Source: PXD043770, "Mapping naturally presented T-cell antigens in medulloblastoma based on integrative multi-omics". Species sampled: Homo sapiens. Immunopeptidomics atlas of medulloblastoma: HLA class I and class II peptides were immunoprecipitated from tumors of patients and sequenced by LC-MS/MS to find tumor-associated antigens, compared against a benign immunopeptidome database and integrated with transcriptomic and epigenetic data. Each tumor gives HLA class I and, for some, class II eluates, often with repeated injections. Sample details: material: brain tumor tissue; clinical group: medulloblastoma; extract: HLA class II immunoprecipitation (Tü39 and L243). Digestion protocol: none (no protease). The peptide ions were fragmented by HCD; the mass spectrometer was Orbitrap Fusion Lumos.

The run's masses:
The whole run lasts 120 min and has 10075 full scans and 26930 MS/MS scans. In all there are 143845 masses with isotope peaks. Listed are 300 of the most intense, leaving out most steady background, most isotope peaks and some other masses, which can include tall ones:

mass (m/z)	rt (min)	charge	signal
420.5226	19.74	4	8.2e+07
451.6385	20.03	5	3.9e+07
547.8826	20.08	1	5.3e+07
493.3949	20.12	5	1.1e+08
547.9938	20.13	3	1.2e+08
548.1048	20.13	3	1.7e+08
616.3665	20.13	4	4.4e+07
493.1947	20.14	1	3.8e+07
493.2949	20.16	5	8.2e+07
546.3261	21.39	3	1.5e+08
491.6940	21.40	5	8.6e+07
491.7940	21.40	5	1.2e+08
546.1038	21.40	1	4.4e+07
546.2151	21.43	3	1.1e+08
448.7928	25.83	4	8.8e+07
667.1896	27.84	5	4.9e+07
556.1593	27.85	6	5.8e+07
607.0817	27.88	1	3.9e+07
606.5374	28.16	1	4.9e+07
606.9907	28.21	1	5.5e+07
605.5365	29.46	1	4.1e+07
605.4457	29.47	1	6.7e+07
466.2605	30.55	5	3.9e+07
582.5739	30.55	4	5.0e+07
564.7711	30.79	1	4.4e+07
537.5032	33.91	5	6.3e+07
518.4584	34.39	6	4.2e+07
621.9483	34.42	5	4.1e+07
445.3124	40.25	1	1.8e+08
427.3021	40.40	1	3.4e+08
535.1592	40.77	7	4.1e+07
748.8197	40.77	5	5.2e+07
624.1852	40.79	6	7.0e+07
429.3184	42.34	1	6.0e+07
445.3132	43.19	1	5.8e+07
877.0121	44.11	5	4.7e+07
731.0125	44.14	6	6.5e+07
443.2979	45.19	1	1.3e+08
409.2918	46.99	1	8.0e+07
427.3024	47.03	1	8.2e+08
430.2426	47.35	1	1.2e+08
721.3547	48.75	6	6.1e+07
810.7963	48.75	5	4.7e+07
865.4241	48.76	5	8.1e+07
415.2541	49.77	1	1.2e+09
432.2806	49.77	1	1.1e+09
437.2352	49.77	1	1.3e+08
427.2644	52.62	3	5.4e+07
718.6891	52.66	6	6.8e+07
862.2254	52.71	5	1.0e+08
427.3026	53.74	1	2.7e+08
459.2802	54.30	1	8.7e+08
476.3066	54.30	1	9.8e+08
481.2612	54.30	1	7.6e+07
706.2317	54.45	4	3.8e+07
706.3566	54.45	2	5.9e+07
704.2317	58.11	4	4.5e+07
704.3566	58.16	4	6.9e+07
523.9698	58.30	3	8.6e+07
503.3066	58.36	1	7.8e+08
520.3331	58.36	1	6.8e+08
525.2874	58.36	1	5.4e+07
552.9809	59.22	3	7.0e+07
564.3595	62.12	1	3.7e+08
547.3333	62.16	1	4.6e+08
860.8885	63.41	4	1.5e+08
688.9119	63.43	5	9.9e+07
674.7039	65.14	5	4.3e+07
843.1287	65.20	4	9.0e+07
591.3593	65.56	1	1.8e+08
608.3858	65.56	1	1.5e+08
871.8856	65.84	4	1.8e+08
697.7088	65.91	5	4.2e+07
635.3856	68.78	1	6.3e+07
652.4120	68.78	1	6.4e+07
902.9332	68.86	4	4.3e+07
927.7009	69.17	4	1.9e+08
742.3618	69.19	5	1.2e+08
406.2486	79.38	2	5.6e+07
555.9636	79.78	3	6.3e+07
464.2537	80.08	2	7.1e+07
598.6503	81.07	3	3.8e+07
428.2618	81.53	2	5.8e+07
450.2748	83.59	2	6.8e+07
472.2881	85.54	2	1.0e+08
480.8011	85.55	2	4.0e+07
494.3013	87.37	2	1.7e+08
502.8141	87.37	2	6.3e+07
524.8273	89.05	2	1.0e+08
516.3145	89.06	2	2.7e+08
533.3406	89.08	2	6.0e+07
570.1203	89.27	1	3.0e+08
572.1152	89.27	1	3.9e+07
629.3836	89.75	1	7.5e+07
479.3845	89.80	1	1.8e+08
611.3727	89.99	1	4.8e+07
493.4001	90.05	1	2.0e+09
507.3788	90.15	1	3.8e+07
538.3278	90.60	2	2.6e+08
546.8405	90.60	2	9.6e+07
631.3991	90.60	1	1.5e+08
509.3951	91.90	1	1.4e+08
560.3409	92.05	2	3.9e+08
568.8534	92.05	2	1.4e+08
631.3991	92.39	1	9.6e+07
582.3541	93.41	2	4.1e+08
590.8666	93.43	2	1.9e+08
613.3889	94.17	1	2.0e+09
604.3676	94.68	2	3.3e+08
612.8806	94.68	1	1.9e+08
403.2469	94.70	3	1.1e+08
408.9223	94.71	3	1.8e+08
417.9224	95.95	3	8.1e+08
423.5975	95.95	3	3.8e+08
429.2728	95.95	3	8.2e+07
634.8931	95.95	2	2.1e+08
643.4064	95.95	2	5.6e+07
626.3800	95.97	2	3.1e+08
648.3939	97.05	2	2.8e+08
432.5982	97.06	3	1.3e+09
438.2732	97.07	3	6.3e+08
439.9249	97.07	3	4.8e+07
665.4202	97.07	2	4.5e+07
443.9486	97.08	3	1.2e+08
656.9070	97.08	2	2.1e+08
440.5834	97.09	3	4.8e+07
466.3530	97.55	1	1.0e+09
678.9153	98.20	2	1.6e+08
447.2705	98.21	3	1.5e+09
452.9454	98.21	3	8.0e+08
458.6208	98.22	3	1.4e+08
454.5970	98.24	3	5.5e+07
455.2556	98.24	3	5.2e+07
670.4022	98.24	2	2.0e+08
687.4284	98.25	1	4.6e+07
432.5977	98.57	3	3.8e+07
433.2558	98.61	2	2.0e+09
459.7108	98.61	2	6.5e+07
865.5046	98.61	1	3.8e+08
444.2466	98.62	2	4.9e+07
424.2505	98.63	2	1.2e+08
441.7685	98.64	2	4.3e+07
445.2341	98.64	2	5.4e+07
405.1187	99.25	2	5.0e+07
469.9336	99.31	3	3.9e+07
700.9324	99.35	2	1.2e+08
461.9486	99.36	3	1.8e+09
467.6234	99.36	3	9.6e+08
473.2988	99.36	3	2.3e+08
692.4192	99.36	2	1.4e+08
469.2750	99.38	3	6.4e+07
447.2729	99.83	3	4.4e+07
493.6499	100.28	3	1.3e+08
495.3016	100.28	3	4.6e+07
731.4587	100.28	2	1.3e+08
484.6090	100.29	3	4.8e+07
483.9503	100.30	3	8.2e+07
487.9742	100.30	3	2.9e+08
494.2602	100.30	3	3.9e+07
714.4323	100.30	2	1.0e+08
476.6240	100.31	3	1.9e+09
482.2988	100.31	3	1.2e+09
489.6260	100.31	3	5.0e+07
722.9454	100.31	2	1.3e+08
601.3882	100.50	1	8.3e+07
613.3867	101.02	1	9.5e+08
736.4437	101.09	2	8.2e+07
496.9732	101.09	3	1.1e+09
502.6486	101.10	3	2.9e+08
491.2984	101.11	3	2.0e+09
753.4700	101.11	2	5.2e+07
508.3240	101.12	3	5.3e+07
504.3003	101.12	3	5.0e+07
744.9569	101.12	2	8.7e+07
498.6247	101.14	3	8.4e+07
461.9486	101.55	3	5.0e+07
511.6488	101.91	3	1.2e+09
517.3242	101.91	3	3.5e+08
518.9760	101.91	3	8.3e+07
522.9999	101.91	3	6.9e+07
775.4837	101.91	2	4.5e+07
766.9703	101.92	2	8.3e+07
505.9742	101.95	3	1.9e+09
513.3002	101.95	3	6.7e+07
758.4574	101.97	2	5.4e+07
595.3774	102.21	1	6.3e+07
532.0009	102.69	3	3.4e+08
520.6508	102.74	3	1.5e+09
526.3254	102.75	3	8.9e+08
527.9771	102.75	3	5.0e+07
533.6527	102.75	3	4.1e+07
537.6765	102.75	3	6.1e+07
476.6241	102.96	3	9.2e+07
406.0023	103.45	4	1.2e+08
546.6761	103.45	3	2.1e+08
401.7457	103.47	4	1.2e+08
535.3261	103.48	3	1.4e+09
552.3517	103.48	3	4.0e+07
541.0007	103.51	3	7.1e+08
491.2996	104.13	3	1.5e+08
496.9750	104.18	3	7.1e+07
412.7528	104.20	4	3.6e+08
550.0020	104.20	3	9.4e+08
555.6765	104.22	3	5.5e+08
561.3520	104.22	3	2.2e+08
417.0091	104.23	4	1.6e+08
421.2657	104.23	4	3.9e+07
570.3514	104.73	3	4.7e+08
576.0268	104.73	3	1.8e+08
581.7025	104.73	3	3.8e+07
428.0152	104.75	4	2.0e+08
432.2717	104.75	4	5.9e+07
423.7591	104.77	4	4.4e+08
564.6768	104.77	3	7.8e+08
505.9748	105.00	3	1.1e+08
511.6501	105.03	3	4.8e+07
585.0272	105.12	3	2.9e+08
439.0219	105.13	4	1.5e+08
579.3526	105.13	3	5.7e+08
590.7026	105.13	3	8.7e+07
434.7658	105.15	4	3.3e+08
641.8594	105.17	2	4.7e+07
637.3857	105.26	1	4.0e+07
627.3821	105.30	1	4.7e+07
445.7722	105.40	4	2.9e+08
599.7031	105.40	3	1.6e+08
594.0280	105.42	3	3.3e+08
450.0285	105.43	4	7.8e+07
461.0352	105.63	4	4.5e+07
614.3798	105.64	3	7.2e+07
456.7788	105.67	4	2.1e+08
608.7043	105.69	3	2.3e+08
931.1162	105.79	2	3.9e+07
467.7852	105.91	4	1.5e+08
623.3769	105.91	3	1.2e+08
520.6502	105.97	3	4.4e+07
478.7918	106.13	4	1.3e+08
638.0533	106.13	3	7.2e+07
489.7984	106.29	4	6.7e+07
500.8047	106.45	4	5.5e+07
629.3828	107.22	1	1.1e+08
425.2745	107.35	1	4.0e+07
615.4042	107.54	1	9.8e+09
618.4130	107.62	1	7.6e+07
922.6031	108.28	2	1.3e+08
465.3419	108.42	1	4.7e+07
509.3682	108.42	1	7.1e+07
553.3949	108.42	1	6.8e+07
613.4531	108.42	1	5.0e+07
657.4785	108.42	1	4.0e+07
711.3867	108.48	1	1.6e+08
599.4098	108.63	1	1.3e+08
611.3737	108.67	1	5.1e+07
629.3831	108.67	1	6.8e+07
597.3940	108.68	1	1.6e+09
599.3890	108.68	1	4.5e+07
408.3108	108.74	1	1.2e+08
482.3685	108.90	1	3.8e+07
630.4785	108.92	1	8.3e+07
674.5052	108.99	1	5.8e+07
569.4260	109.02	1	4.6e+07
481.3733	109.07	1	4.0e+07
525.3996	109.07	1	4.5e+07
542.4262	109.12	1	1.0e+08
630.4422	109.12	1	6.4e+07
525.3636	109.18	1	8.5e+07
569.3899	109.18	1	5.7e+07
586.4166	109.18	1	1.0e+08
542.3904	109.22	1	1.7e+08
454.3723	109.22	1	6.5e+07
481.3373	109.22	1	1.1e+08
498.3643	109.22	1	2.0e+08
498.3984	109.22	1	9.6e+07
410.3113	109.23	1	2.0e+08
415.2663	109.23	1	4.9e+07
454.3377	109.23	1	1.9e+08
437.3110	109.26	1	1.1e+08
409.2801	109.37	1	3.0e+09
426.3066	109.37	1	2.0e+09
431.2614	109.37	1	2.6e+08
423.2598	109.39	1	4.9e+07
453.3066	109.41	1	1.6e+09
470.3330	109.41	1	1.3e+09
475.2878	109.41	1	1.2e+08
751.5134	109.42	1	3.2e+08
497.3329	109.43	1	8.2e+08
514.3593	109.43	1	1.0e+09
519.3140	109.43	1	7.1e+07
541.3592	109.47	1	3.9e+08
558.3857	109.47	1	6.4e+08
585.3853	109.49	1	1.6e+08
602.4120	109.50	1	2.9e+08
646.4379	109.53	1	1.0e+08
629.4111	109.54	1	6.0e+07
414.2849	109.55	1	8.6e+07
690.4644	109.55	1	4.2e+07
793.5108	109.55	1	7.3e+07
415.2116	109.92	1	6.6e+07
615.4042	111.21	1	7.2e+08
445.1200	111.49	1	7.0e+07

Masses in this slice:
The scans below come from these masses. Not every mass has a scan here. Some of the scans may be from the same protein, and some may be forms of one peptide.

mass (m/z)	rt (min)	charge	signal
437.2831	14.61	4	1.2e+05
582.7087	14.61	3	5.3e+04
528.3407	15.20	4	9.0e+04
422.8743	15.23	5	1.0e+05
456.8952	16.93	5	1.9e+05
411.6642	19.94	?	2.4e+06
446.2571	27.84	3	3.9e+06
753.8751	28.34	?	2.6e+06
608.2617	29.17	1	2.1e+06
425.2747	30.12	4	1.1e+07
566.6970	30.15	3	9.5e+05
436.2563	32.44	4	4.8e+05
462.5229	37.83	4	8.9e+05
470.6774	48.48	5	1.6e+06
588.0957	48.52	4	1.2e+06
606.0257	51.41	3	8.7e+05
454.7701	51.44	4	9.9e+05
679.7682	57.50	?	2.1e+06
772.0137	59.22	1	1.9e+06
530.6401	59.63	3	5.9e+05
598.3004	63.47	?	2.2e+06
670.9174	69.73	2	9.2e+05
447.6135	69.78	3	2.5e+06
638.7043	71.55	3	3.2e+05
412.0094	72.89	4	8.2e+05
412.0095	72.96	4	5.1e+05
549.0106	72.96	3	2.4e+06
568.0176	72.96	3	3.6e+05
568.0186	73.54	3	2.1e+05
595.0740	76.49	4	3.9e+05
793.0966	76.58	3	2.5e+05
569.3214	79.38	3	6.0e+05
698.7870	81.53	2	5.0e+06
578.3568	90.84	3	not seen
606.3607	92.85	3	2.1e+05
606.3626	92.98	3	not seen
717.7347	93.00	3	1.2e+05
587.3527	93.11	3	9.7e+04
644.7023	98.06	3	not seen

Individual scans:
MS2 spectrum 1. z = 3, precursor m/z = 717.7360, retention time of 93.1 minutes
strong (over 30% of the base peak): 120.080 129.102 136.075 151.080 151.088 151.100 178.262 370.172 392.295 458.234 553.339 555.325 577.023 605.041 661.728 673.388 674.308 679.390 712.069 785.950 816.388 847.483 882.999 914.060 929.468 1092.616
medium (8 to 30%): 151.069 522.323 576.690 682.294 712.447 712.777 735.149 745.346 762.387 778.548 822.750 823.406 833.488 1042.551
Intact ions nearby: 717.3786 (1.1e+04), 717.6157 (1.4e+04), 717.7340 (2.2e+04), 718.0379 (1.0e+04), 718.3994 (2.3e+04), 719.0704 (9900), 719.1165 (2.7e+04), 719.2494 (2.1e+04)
Likeliest peptide: (+42.01)-SAALLRRGLELLAASEAPRD [90%]
From: Active regulator of SIRT1 (RPS19BP1, Q86WX3)
Marked peaks: b16++ at 847.483 | b17++ at 882.999 | y8+ at 816.388 | y4+ at 458.234 | b10++ at 555.325 | y9+ at 929.468 | y3-NH3+ at 370.172 | y6+ at 674.308 | b10-NH3+ at 1092.616 | y7+ at 745.346 | y10+ at 1042.551

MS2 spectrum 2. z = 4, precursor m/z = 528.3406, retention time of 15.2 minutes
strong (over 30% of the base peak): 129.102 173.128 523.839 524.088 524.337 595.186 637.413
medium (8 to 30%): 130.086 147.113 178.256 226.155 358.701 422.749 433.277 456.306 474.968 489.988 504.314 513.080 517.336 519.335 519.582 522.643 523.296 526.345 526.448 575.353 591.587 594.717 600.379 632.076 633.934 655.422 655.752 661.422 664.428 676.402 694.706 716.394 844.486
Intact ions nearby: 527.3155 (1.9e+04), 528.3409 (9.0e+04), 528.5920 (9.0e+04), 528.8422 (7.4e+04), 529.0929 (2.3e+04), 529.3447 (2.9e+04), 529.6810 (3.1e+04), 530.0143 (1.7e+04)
Likeliest peptide: SIKKTPKKVKKPATAAGTKK [99%]
From: Histone H1.3 (H1-3, P16402)
Marked peaks: y1-H2O+ at 129.102 | precursor-NH3++++ at 524.088 | precursor-NH3++++ isotope at 524.337 | precursor-H2O++++ at 523.839 | a2+ at 173.128 | y18+++ at 637.413 | y1+ at 147.113 | y9+ at 844.486 | b11++ at 633.934 | b8++ at 456.306 | y5+ at 504.314 | b6+ at 655.422 | y13++ at 664.428 | y12++ at 600.379 | y7+ at 676.402 | y6+ at 575.353 | y17+++ at 594.717 | y9++ at 422.749 | internal PK at 226.155 | y4+ at 433.277 | y1-NH3+ at 130.086

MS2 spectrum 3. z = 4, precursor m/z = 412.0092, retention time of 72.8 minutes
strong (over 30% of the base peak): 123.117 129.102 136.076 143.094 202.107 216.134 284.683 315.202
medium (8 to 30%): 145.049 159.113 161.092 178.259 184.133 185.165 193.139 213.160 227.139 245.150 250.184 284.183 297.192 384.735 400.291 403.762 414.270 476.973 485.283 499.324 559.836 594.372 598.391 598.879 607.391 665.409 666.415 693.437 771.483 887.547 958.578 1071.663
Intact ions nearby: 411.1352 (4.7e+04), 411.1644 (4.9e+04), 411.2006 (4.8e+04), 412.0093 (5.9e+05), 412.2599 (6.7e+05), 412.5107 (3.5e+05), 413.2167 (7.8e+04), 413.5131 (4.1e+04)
Likeliest peptide: VSKVIAYLKRLVNAA [90%]
From: Secretogranin-2 (SCG2, P13521)
Marked peaks: Y immonium at 136.076 | b3+ at 315.202 | b4+ at 414.270 | b6+ at 598.391 | a2+ at 159.113 | y2+ at 161.092 | y10++ at 559.836 | y7+ at 771.483 | b3-H2O+ at 297.192

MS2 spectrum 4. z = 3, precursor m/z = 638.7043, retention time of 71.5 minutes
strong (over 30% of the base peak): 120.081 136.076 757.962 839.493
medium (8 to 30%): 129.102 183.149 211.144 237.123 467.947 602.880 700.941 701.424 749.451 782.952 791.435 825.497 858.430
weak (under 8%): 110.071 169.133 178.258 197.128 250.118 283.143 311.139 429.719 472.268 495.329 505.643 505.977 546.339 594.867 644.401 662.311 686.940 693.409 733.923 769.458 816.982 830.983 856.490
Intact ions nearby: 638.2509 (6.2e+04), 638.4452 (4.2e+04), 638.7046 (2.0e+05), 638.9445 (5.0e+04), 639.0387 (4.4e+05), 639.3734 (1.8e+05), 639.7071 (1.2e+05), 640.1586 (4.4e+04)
Likeliest peptide: IPVGKLVLNRNPVNYFA [90%]
From: Catalase (CAT, P04040)
Marked peaks: F immonium at 120.081 | b14++ at 757.962 | Y immonium at 136.076 | b15++ at 839.493 | y2+ at 237.123 | b13++ at 700.941 | b11++ at 602.880 | b2+ at 211.144 | b14-NH3++ at 749.451 | a2+ at 183.149 | b15-NH3++ at 830.983 | internal PV-CO at 169.133 | internal YF-CO at 283.143 | internal PV at 197.128 | internal YF at 311.139 | b5+ at 495.329

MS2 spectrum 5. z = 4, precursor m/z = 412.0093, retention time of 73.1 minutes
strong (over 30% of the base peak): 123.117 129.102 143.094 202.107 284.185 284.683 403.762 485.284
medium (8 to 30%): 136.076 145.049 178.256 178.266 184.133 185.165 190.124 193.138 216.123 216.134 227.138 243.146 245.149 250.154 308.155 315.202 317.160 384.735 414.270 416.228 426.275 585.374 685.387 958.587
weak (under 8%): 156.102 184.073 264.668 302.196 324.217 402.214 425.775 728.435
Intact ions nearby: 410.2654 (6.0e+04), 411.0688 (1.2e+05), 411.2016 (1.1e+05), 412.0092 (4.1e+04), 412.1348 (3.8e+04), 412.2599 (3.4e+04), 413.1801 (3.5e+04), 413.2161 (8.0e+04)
Likeliest peptide: VSKVIAYLKRLVNAA [60%]; else something else [40%]
From: Secretogranin-2 (SCG2, P13521), if the peptide is right
Marked peaks: Y immonium at 136.076 | b3+ at 315.202 | b4+ at 414.270

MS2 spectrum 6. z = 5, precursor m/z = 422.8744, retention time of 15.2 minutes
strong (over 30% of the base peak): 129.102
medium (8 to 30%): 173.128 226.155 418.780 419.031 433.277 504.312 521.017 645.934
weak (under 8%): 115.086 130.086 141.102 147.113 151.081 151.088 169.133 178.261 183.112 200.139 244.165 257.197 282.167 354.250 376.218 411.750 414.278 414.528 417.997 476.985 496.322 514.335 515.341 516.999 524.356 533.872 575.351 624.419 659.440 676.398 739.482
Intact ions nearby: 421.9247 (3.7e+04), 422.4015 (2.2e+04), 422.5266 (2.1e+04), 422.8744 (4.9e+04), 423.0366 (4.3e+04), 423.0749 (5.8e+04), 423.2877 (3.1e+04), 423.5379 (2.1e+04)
The same neutral mass as scan 2, at another charge and at about the same time. Recurring here: scan 2's y1+, y4+, y5+, y6+ and y7+.
Likeliest peptide: SIKKTPKKVKKPATAAGTKK [90%]
From: Histone H1.3 (H1-3, P16402)
Marked peaks: y1-H2O+ at 129.102 | a2+ at 173.128 | y4+ at 433.277 | y5+ at 504.312 | y1+ at 147.113 | y2-H2O+ at 257.197 | y1-NH3+ at 130.086 | internal PKK at 354.250 | y7+ at 676.398 | y9+++ at 282.167 | y6+ at 575.351 | b2-H2O+ at 183.112
Probable second peptide in the scan: KAAKPKVVKPKKAAPK [z=4] - b2+ at 200.139 | y2+ at 244.165 | b5+ at 496.322 | y5+ at 514.335 | b6+ at 624.419 | y7+ at 739.482

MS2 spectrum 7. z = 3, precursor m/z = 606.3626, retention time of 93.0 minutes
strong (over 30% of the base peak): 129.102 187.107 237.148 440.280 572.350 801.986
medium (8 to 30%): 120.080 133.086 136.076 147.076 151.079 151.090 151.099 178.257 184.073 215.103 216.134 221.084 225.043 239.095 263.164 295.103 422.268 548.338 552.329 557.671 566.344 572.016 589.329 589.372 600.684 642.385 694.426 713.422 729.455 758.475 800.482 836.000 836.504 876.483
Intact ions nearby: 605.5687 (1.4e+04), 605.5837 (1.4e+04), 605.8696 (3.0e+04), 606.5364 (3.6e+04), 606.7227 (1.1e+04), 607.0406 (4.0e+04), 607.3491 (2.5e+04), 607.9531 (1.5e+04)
Likeliest peptide: DVSKVIAYLKRLVNAAG [99%]
From: Secretogranin-2 (SCG2, P13521)
Marked peaks: a2+ at 187.107 | y15++ at 801.986 | b15++ isotope at 836.504 | Y immonium at 136.076 | b15++ at 836.000 | y2+ at 147.076 | b7+ at 713.422 | b14++ at 800.482 | y13++ at 694.426 | b8+ at 876.483 | precursor-NH3+++ at 600.684 | b2+ at 215.103 | b6+ at 642.385 | y14++ at 758.475

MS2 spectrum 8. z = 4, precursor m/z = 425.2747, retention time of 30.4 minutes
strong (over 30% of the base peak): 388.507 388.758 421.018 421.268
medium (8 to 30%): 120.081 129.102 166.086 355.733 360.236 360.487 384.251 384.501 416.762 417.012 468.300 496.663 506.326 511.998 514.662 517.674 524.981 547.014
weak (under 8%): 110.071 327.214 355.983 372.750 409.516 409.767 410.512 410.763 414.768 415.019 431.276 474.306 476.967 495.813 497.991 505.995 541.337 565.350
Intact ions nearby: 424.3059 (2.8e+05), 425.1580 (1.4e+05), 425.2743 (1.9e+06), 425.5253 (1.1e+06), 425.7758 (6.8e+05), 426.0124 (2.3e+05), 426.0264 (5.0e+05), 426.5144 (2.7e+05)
Likeliest peptide: RLGPKRASRIRKLF [90%]
From: Small ribosomal subunit protein eS6 (RPS6, P62753)
Marked peaks: precursor-NH3++++ at 421.018 | precursor-NH3++++ isotope at 421.268 | F immonium at 120.081 | y1+ at 166.086 | y13+++ at 514.662 | b3+ at 327.214 | y9-NH3++ at 565.350 | y12+++ at 476.967 | b11+++ at 431.276 | y8++ at 495.813

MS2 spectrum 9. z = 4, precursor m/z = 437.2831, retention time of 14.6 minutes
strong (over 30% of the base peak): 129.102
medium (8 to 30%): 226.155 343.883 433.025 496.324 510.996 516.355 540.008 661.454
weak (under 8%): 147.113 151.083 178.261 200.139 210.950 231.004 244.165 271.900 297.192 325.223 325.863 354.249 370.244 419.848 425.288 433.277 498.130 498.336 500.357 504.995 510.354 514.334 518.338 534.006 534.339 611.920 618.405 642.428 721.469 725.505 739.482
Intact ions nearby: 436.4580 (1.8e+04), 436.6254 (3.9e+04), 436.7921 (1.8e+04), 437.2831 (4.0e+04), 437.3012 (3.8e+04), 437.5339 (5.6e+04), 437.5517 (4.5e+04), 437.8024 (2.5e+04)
Likeliest peptide: KSPAKAKAPKPKAAKPK [98%]
From: Histone H1.3 (H1-3, P16402)
Marked peaks: y1-H2O+ at 129.102 | y2-H2O+ at 226.155 | y16+++ at 540.008 | internal PAKAK at 496.324 | y15+++ at 510.996 | precursor-NH3++++ at 433.025 | b16+++ isotope at 534.339 | b16+++ at 534.006 | y7+ at 739.482 | y2+ at 244.165 | y7++ at 370.244 | y1+ at 147.113 | internal PAK at 297.192 | y6+ at 642.428 | precursor-NH3++++ isotope at 433.277 | y4-H2O+ at 425.288 | y10++ at 518.338 | y5+ at 514.334 | y3-H2O+ at 354.249

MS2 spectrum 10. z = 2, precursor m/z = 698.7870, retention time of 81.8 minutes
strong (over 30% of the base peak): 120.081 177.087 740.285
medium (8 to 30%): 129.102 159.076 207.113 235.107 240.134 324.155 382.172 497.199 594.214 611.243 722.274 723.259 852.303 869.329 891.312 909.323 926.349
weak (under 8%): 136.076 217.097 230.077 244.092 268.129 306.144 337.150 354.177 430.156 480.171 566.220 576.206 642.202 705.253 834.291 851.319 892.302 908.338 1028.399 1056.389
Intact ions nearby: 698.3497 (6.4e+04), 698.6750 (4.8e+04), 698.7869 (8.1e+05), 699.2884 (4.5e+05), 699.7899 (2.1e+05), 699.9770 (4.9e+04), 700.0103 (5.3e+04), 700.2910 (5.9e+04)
Likeliest peptide: (-17.03)-QGVNDNEEGFFSA [99%]
From: Fibrinogen beta chain (FGB, P02675)
Marked peaks: F immonium at 120.081 | y2+ at 177.087 | b7+ at 740.285 | b9-NH3+ at 909.323 | b5+ at 497.199 | internal FS at 235.107 | b9+ at 926.349 | b6+ at 611.243 | b4+ at 382.172 | b7-NH3+ at 723.259 | b8-NH3+ at 852.303 | internal FS-CO at 207.113 | y3+ at 324.155 | a3+ at 240.134 | b8+ at 869.329 | b7-H2O+ at 722.274 | y2-H2O+ at 159.076 | b6-NH3+ at 594.214 | b9-H2O+ at 908.338 | y3-H2O+ at 306.144 | internal NEEG at 430.156 | b8-H2O+ at 851.319 | a4+ at 354.177 | b5-NH3+ at 480.171 | b3+ at 268.129 | internal ND at 230.077 | b10-NH3+ at 1056.389 | internal FS-H2O at 217.097 | internal NE at 244.092

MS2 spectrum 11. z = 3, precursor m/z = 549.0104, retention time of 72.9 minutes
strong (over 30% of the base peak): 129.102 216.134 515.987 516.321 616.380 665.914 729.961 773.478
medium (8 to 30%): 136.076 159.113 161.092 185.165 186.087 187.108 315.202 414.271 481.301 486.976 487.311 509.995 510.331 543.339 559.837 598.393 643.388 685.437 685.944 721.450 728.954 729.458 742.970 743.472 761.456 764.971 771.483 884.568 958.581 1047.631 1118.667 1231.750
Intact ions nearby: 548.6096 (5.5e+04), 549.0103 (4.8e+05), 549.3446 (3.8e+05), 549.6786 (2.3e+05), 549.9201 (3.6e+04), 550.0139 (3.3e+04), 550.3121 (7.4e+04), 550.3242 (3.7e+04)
The same neutral mass as scan 3, at another charge and at about the same time. Recurring here: that scan's b3+, b4+, b6+, y2+, y7+ and y10++.
Likeliest peptide: VSKVIAYLKRLVNAA [99%]
From: Secretogranin-2 (SCG2, P13521)
Marked peaks: y14++ at 773.478 | y12++ at 665.914 | y13++ at 729.961 | y11++ at 616.380 | y14+++ isotope at 516.321 | internal SK at 216.134 | y14+++ at 515.987 | y7+ at 771.483 | a2+ at 159.113 | y10+ at 1118.667 | y9+ at 1047.631 | y13+++ isotope at 487.311 | Y immonium at 136.076 | y8+ at 884.568 | b12++ at 685.944 | y2+ at 161.092 | b4+ at 414.271 | b2+ at 187.108 | b3+ at 315.202 | y6+ at 643.388 | b7+ at 761.456 | b5-NH3+ at 510.331 | y11+ at 1231.750 | y13+++ at 486.976 | b13++ isotope at 743.472 | y10++ at 559.837 | b6+ at 598.393 | y14-NH3++ at 764.971 | b13++ at 742.970 | precursor-NH3+++ at 543.339 | y13-NH3++ at 721.450 | internal NA at 186.087

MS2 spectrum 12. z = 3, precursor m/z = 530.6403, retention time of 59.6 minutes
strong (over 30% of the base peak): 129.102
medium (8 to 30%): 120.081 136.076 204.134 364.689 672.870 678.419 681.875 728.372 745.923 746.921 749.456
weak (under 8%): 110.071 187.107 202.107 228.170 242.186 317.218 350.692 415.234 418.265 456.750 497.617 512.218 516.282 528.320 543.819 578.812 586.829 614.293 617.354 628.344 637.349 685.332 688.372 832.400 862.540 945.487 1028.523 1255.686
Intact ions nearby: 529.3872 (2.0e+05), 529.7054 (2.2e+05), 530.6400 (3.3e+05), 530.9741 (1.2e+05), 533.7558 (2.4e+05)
Likeliest peptide: VKEFSHIAFLTIKG [99%]
From: Lysosomal protective protein (CTSA, P10619)
Marked peaks: y2+ at 204.134 | y12++ at 681.875 | y7+ at 749.456 | b6+ at 728.372 | F immonium at 120.081 | y13++ at 745.923 | b6++ at 364.689 | y6+ at 678.419 | y12-H2O++ at 672.870 | H immonium at 110.071 | y8+ at 862.540 | y4+ at 418.265 | y13+++ at 497.617 | b2+ at 228.170 | internal IK at 242.186 | b11++ at 637.349 | b11-H2O++ at 628.344 | y2-NH3+ at 187.107 | b11-H2O+ at 1255.686 | b10++ at 586.829 | y11++ at 617.354 | b8++ at 456.750 | y3+ at 317.218 | y10++ at 543.819

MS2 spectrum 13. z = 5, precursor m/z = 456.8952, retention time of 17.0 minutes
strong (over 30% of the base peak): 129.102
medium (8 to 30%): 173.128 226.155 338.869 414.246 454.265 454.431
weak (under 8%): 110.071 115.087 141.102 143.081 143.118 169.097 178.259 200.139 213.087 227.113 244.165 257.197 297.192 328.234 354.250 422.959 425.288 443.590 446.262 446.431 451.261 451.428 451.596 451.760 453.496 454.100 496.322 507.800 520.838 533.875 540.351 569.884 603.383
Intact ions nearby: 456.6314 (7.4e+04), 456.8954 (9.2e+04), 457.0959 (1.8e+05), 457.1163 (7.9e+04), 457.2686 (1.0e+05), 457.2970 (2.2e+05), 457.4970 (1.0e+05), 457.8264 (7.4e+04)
Likeliest peptide: SIKKTPKKVKKPATAAGTKKVA [60%]; else something else [40%]
From: Histone H1.3 (H1-3, P16402), if the peptide is right
Marked peaks: a2+ at 173.128 | y11+++ at 338.869 | y11++ at 507.800 | b5-H2O+ at 540.351 | b11+++ at 422.959 | y6+ at 603.383 | b10++ at 569.884

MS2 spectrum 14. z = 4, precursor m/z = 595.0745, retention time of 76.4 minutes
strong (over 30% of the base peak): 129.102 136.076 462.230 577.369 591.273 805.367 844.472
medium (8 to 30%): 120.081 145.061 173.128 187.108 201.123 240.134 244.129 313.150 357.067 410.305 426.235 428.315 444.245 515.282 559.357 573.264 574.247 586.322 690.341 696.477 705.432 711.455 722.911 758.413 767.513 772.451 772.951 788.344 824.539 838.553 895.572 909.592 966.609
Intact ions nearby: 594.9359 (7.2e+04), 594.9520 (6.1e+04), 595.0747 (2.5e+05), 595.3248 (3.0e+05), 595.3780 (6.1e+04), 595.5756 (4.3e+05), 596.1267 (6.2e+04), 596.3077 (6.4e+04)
Likeliest peptide: SGVSLAALKKALAAAGYDVEKNNS [90%]
From: Histone H1.3 (H1-3, P16402) (or a close relative)
Marked peaks: b18++ at 844.472 | Y immonium at 136.076 | y5+ at 591.273 | y7+ at 805.367 | y4+ at 462.230 | y6+ at 690.341 | internal VS at 187.108 | b3+ at 244.129 | y7-NH3+ at 788.344 | y5-NH3+ at 574.247 | internal SL at 201.123 | internal SL-CO at 173.128 | y5-H2O+ at 573.264 | b2+ at 145.061 | b5-H2O+ at 426.235 | b6+ at 515.282 | b7+ at 586.322 | b16++ at 705.432 | b4-H2O+ at 313.150 | b5+ at 444.245

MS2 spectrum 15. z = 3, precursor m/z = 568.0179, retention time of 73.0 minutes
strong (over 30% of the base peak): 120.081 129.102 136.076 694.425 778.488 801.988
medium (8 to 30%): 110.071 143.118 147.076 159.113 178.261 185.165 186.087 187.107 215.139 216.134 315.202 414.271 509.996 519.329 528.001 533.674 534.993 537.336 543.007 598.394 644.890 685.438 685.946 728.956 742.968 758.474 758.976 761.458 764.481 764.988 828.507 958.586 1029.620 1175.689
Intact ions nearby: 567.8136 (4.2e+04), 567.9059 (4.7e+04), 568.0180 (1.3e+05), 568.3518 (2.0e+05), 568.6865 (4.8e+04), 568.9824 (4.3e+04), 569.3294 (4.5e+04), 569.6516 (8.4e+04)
Against scan 11, this peptide measures about 57.02 Da heavier. Shared peaks include scan 11's b2+, b3+, b4+, b6+, b7+, b12++ and b13++. Shifted by that mass, divided by the ion's charge: that scan's y7+ to 828.507 (y8+ here), y10+ to 1175.689 (y11+ here), y11++ to 644.890 (y12++ here), y12++ to 694.425 (y13++ here), y13++ to 758.474 (y14++ here).
Likeliest peptide: VSKVIAYLKRLVNAAG [99%]
From: Secretogranin-2 (SCG2, P13521)
Marked peaks: y15++ at 801.988 | b14++ at 778.488 | Y immonium at 136.076 | y13++ at 694.425 | y14++ isotope at 758.976 | y14++ at 758.474 | internal SK at 216.134 | y12++ at 644.890 | b7+ at 761.458 | y2+ at 147.076 | b6+ at 598.394 | b4+ at 414.271 | b12++ at 685.946 | b2+ at 187.107 | b3+ at 315.202 | y15+++ at 534.993 | a2+ at 159.113 | y11+ at 1175.689 | b13++ at 742.968 | internal NA at 186.087 | y8+ at 828.507

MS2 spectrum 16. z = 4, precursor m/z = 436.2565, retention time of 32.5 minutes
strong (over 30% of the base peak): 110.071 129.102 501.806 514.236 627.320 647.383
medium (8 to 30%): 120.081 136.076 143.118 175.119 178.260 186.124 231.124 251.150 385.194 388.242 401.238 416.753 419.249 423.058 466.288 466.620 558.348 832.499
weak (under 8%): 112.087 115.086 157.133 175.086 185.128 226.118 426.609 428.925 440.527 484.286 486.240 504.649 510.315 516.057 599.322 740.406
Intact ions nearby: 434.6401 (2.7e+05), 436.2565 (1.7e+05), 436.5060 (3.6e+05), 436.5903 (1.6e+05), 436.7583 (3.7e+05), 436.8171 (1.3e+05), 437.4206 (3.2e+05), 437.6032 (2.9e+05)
Likeliest peptide: RNNELIAVGKGSSLKR [99%]
From: CCN family member 1 (CCN1, O00622)
Marked peaks: b4+ at 514.236 | y10++ at 501.806 | b5+ at 627.320 | y6+ at 647.383 | y1+ at 175.119 | y8++ at 416.753 | y8+ at 832.499 | y11++ at 558.348 | y9++ at 466.288 | b3+ at 385.194 | internal GK at 186.124 | y7++ at 388.242 | internal IA at 185.128 | b6+ at 740.406 | a4+ at 486.240 | R-NH3 immonium at 112.087 | internal IA-CO at 157.133 | a5+ at 599.322

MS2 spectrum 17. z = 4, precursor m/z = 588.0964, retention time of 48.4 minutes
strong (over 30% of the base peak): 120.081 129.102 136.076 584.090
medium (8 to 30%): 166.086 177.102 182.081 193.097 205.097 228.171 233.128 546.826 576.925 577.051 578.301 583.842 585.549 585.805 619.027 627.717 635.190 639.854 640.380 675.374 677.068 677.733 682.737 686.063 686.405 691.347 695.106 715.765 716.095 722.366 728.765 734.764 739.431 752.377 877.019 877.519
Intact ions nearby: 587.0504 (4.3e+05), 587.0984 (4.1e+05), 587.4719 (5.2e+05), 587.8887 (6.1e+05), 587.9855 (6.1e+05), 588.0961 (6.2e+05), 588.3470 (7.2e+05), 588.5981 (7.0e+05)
Likeliest peptide: GFVKVVKNKAYFKRYQVKF [90%]
From: Large ribosomal subunit protein uL18 (RPL5, P46777)
Marked peaks: Y immonium at 136.076 | F immonium at 120.081 | precursor-NH3++++ isotope at 584.090 | a2+ at 177.102 | y17+++ isotope at 716.095 | precursor-NH3++++ at 583.842 | y16+++ at 682.737 | y1+ at 166.086 | b18+++ at 728.765 | y10++ at 675.374 | b2+ at 205.097 | y17+++ at 715.765 | internal VK at 228.171 | y9++ at 639.854 | b17+++ at 686.063 | y11++ at 739.431

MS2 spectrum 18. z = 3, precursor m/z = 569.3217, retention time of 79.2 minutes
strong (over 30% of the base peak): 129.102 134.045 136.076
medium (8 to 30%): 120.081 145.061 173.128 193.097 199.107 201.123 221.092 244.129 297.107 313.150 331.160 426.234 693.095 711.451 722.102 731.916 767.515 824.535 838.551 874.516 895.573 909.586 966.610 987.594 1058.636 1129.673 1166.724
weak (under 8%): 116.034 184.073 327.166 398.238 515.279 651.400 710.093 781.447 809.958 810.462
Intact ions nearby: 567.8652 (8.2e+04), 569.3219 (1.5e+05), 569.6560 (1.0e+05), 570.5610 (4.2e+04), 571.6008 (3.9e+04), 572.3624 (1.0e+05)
Compared with scan 14, this peptide measures about 671.33 Da lighter. Shared peaks include that scan's b2+, b3+ and b6+. Moved by the same mass: scan 14's y7+ to 134.045 (y1+ here).
Likeliest peptide: SGVSLAALKKALAAAGYD [90%]
From: Histone H1.3 (H1-3, P16402) (or a close relative)
Marked peaks: Y immonium at 136.076 | y1+ at 134.045 | y15++ at 731.916 | y2+ at 297.107 | b3+ at 244.129 | internal GY-CO at 193.097 | internal SL-CO at 173.128 | b4+ at 331.160 | b5-H2O+ at 426.234 | internal SL at 201.123 | b4-H2O+ at 313.150 | internal GY at 221.092 | b2+ at 145.061 | y17++ isotope at 810.462 | y1-H2O+ at 116.034 | y16++ at 781.447 | y17++ at 809.958 | b6+ at 515.279

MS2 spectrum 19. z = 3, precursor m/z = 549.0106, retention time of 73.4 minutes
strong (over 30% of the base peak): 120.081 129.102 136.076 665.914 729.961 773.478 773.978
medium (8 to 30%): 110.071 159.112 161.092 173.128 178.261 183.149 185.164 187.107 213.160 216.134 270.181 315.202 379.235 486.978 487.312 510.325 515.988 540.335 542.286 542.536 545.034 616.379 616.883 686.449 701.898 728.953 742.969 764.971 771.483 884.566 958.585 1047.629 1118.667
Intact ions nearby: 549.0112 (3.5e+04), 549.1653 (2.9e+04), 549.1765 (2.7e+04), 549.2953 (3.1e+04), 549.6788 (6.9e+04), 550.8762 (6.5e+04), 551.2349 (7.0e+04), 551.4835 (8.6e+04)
The same precursor as scan 11 and at about the same time. The peaks in common include scan 11's y9+, y10+, y11++, y12++, y13++, y13+++, y14++ and y14+++.
Likeliest peptide: VSKVIAYLKRLVNAA [99%]
From: Secretogranin-2 (SCG2, P13521)
Marked peaks: y14++ isotope at 773.978 | y14++ at 773.478 | y12++ at 665.914 | y13++ at 729.961 | Y immonium at 136.076 | internal SK at 216.134 | y11++ isotope at 616.883 | y14+++ at 515.988 | y10+ at 1118.667 | y11++ at 616.379 | b2+ at 187.107 | y13+++ isotope at 487.312 | a2+ at 159.112 | y9+ at 1047.629 | y8+ at 884.566 | internal VI-CO at 185.164 | b3+ at 315.202 | y7+ at 771.483 | b13++ at 742.969 | y13+++ at 486.978 | internal VI at 213.160 | y2+ at 161.092 | b5-NH3+ at 510.325 | y14-NH3++ at 764.971

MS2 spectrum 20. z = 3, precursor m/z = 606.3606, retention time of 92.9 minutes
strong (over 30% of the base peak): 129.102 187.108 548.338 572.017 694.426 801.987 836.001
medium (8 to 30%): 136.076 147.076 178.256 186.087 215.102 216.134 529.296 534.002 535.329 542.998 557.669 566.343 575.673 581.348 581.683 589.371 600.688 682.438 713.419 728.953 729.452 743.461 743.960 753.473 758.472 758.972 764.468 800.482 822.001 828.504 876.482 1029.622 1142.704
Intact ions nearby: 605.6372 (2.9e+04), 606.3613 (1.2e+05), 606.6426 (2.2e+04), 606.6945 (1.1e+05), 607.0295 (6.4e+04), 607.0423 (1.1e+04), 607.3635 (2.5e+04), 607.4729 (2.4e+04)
Same precursor as scan 7 and at about the same time. Recurring here: that scan's b7+, b8+, b14++, b15++, y2+, y13++, y14++ and y15++.
Likeliest peptide: DVSKVIAYLKRLVNAAG [99%]
From: Secretogranin-2 (SCG2, P13521)
Marked peaks: a2+ at 187.108 | y15++ at 801.987 | b15++ at 836.001 | y13++ at 694.426 | b7+ at 713.419 | internal SK at 216.134 | Y immonium at 136.076 | y2+ at 147.076 | b8+ at 876.482 | b14++ at 800.482 | b2+ at 215.102 | b5+ at 529.296 | y8+ at 828.504 | b13++ isotope at 743.960 | b13++ at 743.461 | precursor-NH3+++ at 600.688 | y14++ isotope at 758.972 | y14++ at 758.472 | internal NA at 186.087

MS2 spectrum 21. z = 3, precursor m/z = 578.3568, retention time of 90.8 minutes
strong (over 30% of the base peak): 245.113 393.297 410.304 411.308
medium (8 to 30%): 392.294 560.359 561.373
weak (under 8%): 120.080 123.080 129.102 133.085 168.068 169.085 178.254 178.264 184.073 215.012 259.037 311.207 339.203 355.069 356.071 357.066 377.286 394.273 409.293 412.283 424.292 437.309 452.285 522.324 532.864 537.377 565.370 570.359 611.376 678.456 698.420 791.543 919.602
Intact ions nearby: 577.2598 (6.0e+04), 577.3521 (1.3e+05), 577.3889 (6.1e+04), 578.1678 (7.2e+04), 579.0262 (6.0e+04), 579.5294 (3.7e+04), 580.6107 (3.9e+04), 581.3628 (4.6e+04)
Likeliest peptide: LGPALLLLQKQLSLPE [90%]
From: Matrix metalloproteinase-9 (MMP9, P14780)
Marked peaks: y2+ at 245.113 | b6+ at 565.370 | b7+ at 678.456 | b5+ at 452.285 | b4+ at 339.203 | a5+ at 424.292 | a4+ at 311.207 | a6+ at 537.377 | b9+ at 919.602 | b8+ at 791.543

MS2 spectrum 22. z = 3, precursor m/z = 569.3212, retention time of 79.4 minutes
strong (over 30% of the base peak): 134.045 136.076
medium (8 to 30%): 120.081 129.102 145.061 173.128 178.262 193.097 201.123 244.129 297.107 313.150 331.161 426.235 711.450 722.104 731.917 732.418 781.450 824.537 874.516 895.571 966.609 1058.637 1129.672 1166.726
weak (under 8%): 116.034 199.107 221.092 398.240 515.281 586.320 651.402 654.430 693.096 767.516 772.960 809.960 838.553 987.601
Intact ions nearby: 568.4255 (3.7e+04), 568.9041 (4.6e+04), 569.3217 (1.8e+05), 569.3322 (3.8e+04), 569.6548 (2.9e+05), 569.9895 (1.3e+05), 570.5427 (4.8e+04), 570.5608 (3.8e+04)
The same precursor as scan 18 and at about the same time. The peaks in common include scan 18's b3+, b4+, b6+, y1+, y2+, y15++, y16++ and y17++.
Likeliest peptide: SGVSLAALKKALAAAGYD [90%]
From: Histone H1.3 (H1-3, P16402) (or a close relative)
Marked peaks: Y immonium at 136.076 | y1+ at 134.045 | y15++ isotope at 732.418 | y15++ at 731.917 | y2+ at 297.107 | b3+ at 244.129 | internal GY-CO at 193.097 | b5-H2O+ at 426.235 | internal SL at 201.123 | internal SL-CO at 173.128 | b4-H2O+ at 313.150 | b2+ at 145.061 | b4+ at 331.161 | y16++ at 781.450 | y17++ at 809.960 | b6+ at 515.281 | internal GY at 221.092 | y1-H2O+ at 116.034 | b7+ at 586.320

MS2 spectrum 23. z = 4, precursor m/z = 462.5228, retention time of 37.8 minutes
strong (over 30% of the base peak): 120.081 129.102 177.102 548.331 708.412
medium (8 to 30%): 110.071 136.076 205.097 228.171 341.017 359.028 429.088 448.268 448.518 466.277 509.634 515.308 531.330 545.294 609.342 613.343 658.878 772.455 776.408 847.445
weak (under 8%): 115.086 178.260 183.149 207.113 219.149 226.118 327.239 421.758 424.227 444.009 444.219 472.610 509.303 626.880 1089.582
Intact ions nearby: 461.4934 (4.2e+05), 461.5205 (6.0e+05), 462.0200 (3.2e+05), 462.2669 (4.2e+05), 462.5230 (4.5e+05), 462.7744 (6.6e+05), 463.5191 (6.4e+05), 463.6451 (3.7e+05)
Relative to scan 17, the neutral mass is about 502.29 Da lighter. Shared peaks include that scan's b2+. Moved by the same mass, divided by the ion's charge: that scan's y10++ to 424.227 (y6++ here), y16+++ to 515.308 (y12+++ here), y17+++ to 548.331 (y13+++ here).
Likeliest peptide: GFVKVVKNKAYFKRY [99%]
From: Large ribosomal subunit protein uL18 (RPL5, P46777)
Marked peaks: a2+ at 177.102 | F immonium at 120.081 | y11++ at 708.412 | y13+++ at 548.331 | y12+++ at 515.308 | Y immonium at 136.076 | y10++ at 658.878 | y6+ at 847.445 | y5+ at 776.408 | y4+ at 613.343 | y9++ at 609.342 | y8++ at 545.294 | internal VK at 228.171 | y3+ at 466.277 | b2+ at 205.097 | y3-H2O+ at 448.268 | y12++ at 772.455 | b5+ at 531.330 | y8+ at 1089.582 | y6++ at 424.227 | y11+++ at 472.610 | internal VKV at 327.239

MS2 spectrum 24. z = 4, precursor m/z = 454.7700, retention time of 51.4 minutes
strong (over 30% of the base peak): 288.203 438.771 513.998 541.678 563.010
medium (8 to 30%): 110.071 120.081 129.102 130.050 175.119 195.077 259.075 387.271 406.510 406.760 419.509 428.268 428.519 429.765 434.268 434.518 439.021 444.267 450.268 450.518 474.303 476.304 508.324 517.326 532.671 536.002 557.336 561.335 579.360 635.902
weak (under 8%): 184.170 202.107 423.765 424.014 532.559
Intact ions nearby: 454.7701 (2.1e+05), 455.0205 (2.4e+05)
Likeliest peptide: (+42.01)-SM(+15.99)LRLQKRLASSVLR [99%]
From: Large ribosomal subunit protein eL19 (RPL19, P84098)
Marked peaks: y13+++ at 513.998 | y14+++ at 563.010 | precursor-CH4SO++++ at 438.771 | y2+ at 288.203 | y12+++ at 476.304 | precursor-CH4SO++++ isotope at 439.021 | precursor-H2O++++ at 450.268 | y1+ at 175.119 | y3+ at 387.271 | b1+ at 130.050 | y11++ at 635.902 | y4+ at 474.303 | b2-H2O+ at 259.075 | precursor-NH3++++ at 450.518 | y10++ at 579.360 | y5+ at 561.335

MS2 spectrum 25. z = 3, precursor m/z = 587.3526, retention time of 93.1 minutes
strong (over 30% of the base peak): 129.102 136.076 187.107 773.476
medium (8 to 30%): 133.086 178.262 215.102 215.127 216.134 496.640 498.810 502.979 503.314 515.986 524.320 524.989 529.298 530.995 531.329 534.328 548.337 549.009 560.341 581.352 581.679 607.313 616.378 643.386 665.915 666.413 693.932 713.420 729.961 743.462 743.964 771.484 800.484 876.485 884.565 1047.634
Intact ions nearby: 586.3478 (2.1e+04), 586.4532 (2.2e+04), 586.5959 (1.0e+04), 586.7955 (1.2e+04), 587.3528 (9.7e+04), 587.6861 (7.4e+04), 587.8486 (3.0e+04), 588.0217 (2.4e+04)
Compared with scan 20, this peptide measures about 57.02 Da lighter. Recurring here: that scan's b2+, b5+, b7+, b8+, b13++ and b14++. Moved by the same mass, divided by the ion's charge: that scan's y8+ to 771.484 (y7+ here), y13++ to 665.915 (y12++ here), y14++ to 729.961 (y13++ here), y15++ to 773.476 (y14++ here).
Likeliest peptide: DVSKVIAYLKRLVNAA [99%]
From: Secretogranin-2 (SCG2, P13521)
Marked peaks: a2+ at 187.107 | y14++ at 773.476 | Y immonium at 136.076 | y12++ isotope at 666.413 | b2+ at 215.102 | internal SK at 216.134 | y7+ at 771.484 | y13++ at 729.961 | y12++ at 665.915 | y15+++ at 549.009 | precursor-NH3+++ at 581.679 | y8+ at 884.565 | b13++ isotope at 743.964 | b7+ at 713.420 | b12++ at 693.932 | y11++ at 616.378 | precursor-H2O+++ at 581.352 | y14+++ at 515.986 | y6+ at 643.386 | b14++ at 800.484 | b13++ at 743.462 | y9++ at 524.320 | b5+ at 529.298 | y9+ at 1047.634 | b8+ at 876.485

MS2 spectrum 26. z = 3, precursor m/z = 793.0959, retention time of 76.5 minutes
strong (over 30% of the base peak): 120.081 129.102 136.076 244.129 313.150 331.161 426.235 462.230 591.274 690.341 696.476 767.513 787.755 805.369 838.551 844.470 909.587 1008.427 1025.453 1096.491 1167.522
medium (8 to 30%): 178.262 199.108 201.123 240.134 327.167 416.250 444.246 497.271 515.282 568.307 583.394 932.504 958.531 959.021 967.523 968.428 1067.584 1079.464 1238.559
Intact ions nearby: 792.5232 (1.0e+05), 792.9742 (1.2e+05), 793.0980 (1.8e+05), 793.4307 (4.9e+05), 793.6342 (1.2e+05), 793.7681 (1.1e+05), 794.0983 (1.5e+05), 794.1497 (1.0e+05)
The same neutral mass as scan 14, in a different charge state and at about the same time. The peaks in common include that scan's b3+, b5+, b6+, b18++, y4+, y5+, y6+ and y7+.
Likeliest peptide: SGVSLAALKKALAAAGYDVEKNNS [99%]
From: Histone H1.3 (H1-3, P16402) (or a close relative)
Marked peaks: y9+ at 1025.453 | y10+ at 1096.491 | Y immonium at 136.076 | b3+ at 244.129 | b4-H2O+ at 313.150 | y4+ at 462.230 | b4+ at 331.161 | y7+ at 805.369 | y5+ at 591.274 | y11+ at 1167.522 | b5-H2O+ at 426.235 | b18++ at 844.470 | y6+ at 690.341 | y9-NH3+ at 1008.427 | y19++ at 967.523 | b20++ at 958.531 | y8+ at 968.428 | y12+ at 1238.559 | y21++ at 1067.584 | internal SL at 201.123 | b6+ at 515.282 | b6-H2O+ at 497.271 | b5+ at 444.246 | a5+ at 416.250 | y10-NH3+ at 1079.464 | b7-H2O+ at 568.307

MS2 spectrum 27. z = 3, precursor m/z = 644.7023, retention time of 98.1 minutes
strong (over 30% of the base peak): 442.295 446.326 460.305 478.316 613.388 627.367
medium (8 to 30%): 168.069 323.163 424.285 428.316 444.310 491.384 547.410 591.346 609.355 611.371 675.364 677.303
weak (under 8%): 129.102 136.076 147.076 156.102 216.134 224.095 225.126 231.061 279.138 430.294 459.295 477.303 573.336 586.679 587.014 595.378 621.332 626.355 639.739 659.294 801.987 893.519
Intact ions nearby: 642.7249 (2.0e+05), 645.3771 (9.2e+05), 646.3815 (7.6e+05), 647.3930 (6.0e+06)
Against scan 7, this peptide measures about 115.02 Da heavier. The peaks in common include that scan's y2+ and y15++. Moved by the same mass, divided by the ion's charge: that scan's b15++ to 893.519 (b16++ here).
Likeliest peptide: DDVSKVIAYLKRLVNAAG [60%]; else something else [40%]
From: Secretogranin-2 (SCG2, P13521), if the peptide is right
Marked peaks: y15++ at 801.987 | Y immonium at 136.076 | b2+ at 231.061 | b16++ at 893.519 | y2+ at 147.076

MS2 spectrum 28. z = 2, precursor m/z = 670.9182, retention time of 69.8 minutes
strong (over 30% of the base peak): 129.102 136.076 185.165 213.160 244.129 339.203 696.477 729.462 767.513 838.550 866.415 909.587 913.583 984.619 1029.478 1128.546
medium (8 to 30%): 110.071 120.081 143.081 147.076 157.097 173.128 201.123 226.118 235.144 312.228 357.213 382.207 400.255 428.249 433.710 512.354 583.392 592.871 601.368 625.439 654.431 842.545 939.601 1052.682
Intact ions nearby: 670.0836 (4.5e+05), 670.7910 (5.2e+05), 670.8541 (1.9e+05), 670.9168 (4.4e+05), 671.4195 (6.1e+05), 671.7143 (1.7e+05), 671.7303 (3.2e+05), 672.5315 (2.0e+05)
Likeliest peptide: GVSLAALKKALAAAG [99%]
From: Histone H1.3 (H1-3, P16402) (or a close relative)
Marked peaks: a2+ at 129.102 | b3+ at 244.129 | y10+ at 913.583 | y11+ at 984.619 | b4-H2O+ at 339.203 | y8+ at 729.462 | y13++ at 592.871 | y9+ at 842.545 | b3-H2O+ at 226.118 | b2+ at 157.097 | y2+ at 147.076 | b4+ at 357.213 | b11+ at 1052.682 | a5+ at 400.255 | b5+ at 428.249 | y7+ at 601.368 | b10+ at 939.601

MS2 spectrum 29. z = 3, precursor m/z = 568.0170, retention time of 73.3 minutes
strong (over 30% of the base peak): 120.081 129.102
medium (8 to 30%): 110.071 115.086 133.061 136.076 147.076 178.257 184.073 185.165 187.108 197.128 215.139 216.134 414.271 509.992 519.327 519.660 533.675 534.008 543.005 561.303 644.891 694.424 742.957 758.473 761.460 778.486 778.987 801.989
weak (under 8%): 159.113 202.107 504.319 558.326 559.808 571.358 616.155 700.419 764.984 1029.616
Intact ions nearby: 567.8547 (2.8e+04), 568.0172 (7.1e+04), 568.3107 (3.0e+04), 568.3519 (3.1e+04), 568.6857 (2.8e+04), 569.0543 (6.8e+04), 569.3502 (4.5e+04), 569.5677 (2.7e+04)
The same precursor as scan 15 and at about the same time. The peaks in common include that scan's b4+, b7+, b14++, y2+, y12++, y13++, y14++ and y15++.
Likeliest peptide: VSKVIAYLKRLVNAAG [99%]
From: Secretogranin-2 (SCG2, P13521)
Marked peaks: Y immonium at 136.076 | y15++ at 801.989 | b14++ isotope at 778.987 | y14++ at 758.473 | b7+ at 761.460 | b14++ at 778.486 | y13++ at 694.424 | y2+ at 147.076 | b2+ at 187.108 | b4+ at 414.271 | y12++ at 644.891 | b10-NH3++ at 571.358 | a2+ at 159.113

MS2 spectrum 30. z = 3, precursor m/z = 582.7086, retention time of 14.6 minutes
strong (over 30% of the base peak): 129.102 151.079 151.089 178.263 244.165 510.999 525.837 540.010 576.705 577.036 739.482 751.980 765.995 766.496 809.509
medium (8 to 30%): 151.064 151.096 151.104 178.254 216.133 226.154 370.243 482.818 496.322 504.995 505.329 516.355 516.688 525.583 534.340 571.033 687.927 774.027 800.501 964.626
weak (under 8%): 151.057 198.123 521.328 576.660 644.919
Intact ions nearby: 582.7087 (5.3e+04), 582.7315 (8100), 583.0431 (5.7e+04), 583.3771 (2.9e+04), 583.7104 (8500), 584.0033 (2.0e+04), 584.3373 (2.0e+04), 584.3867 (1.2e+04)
Same neutral mass as scan 9, in a different charge state and at about the same time. Recurring here: scan 9's y2+, y7+, y7++, y15+++ and y16+++.
Likeliest peptide: KSPAKAKAPKPKAAKPK [90%]
From: Histone H1.3 (H1-3, P16402)
Marked peaks: y1-H2O+ at 129.102 | y15+++ at 510.999 | y15++ isotope at 766.496 | precursor-NH3+++ at 577.036 | y15++ at 765.995 | y16+++ at 540.010 | y16++ at 809.509 | precursor-H2O+++ at 576.705 | b15++ at 751.980 | y2+ at 244.165 | y7+ at 739.482 | y2-H2O+ at 226.154 | internal PAKAK at 496.322 | b2+ at 216.133 | b14++ at 687.927 | b16++ at 800.501 | y9+ at 964.626 | y9++ at 482.818 | y7++ at 370.243 | b2-H2O+ at 198.123

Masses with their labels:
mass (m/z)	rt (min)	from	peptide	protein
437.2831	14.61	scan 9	KSPAKAKAPKPKAAKPK	H1-3
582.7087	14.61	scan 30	KSPAKAKAPKPKAAKPK	H1-3
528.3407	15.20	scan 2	SIKKTPKKVKKPATAAGTKK	H1-3
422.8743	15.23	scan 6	SIKKTPKKVKKPATAAGTKK	H1-3
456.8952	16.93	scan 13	SIKKTPKKVKKPATAAGTKKVA (uncertain)	H1-3, if the peptide is right
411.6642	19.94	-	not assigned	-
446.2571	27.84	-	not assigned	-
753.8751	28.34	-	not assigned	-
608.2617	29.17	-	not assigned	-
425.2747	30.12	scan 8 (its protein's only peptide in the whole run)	RLGPKRASRIRKLF	RPS6 (rests on one peptide)
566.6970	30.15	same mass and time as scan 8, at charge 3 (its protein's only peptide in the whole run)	RLGPKRASRIRKLF	RPS6 (rests on one peptide)
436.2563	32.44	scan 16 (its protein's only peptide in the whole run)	RNNELIAVGKGSSLKR	CCN1 (rests on one peptide)
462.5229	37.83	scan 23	GFVKVVKNKAYFKRY	RPL5
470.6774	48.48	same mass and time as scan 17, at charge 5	GFVKVVKNKAYFKRYQVKF	RPL5
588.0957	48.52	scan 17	GFVKVVKNKAYFKRYQVKF	RPL5
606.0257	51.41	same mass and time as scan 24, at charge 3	(+42.01)-SM(+15.99)LRLQKRLASSVLR	RPL19
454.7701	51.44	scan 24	(+42.01)-SM(+15.99)LRLQKRLASSVLR	RPL19
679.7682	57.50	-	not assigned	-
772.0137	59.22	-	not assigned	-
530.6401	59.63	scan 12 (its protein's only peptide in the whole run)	VKEFSHIAFLTIKG	CTSA (rests on one peptide)
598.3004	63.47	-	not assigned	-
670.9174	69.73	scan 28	GVSLAALKKALAAAG	H1-3 (or a close relative)
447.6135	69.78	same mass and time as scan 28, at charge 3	GVSLAALKKALAAAG	H1-3 (or a close relative)
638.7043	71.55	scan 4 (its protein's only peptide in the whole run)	IPVGKLVLNRNPVNYFA	CAT (rests on one peptide)
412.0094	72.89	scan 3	VSKVIAYLKRLVNAA	SCG2
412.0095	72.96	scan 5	VSKVIAYLKRLVNAA (uncertain)	SCG2, if the peptide is right
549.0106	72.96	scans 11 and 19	VSKVIAYLKRLVNAA	SCG2
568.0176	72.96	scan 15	VSKVIAYLKRLVNAAG	SCG2
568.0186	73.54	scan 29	VSKVIAYLKRLVNAAG	SCG2
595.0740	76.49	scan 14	SGVSLAALKKALAAAGYDVEKNNS	H1-3 (or a close relative)
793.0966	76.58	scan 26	SGVSLAALKKALAAAGYDVEKNNS	H1-3 (or a close relative)
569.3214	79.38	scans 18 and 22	SGVSLAALKKALAAAGYD	H1-3 (or a close relative)
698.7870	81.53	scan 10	(-17.03)-QGVNDNEEGFFSA	FGB
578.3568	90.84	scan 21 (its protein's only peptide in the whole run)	LGPALLLLQKQLSLPE	MMP9 (rests on one peptide)
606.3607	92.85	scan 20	DVSKVIAYLKRLVNAAG	SCG2
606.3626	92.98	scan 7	DVSKVIAYLKRLVNAAG	SCG2
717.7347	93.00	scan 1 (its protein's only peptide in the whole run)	(+42.01)-SAALLRRGLELLAASEAPRD	RPS19BP1 (rests on one peptide)
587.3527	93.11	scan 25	DVSKVIAYLKRLVNAA	SCG2
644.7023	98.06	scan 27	DDVSKVIAYLKRLVNAAG (uncertain)	SCG2, if the peptide is right

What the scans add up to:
- Scans 2, 6, 9, 14, 18, 22, 26, 28 and 30: 5 peptides of Histone H1.3 (H1-3, P16402). These scans cover residues 56-79, 151-170 and 188-204 of its 221 residues. 3 of the peptides could also come from a close relative. Scan 13 may belong here too.
- Scans 3, 7, 11, 15, 19, 20, 25 and 29: 4 peptides of Secretogranin-2 (SCG2, P13521). These scans cover residues 306-322 of its 617 residues. Scans 5 and 27 may belong here too.
- Scans 17 and 23: 2 peptides of Large ribosomal subunit protein uL18 (RPL5, P46777). These scans cover residues 2-20 of its 297 residues.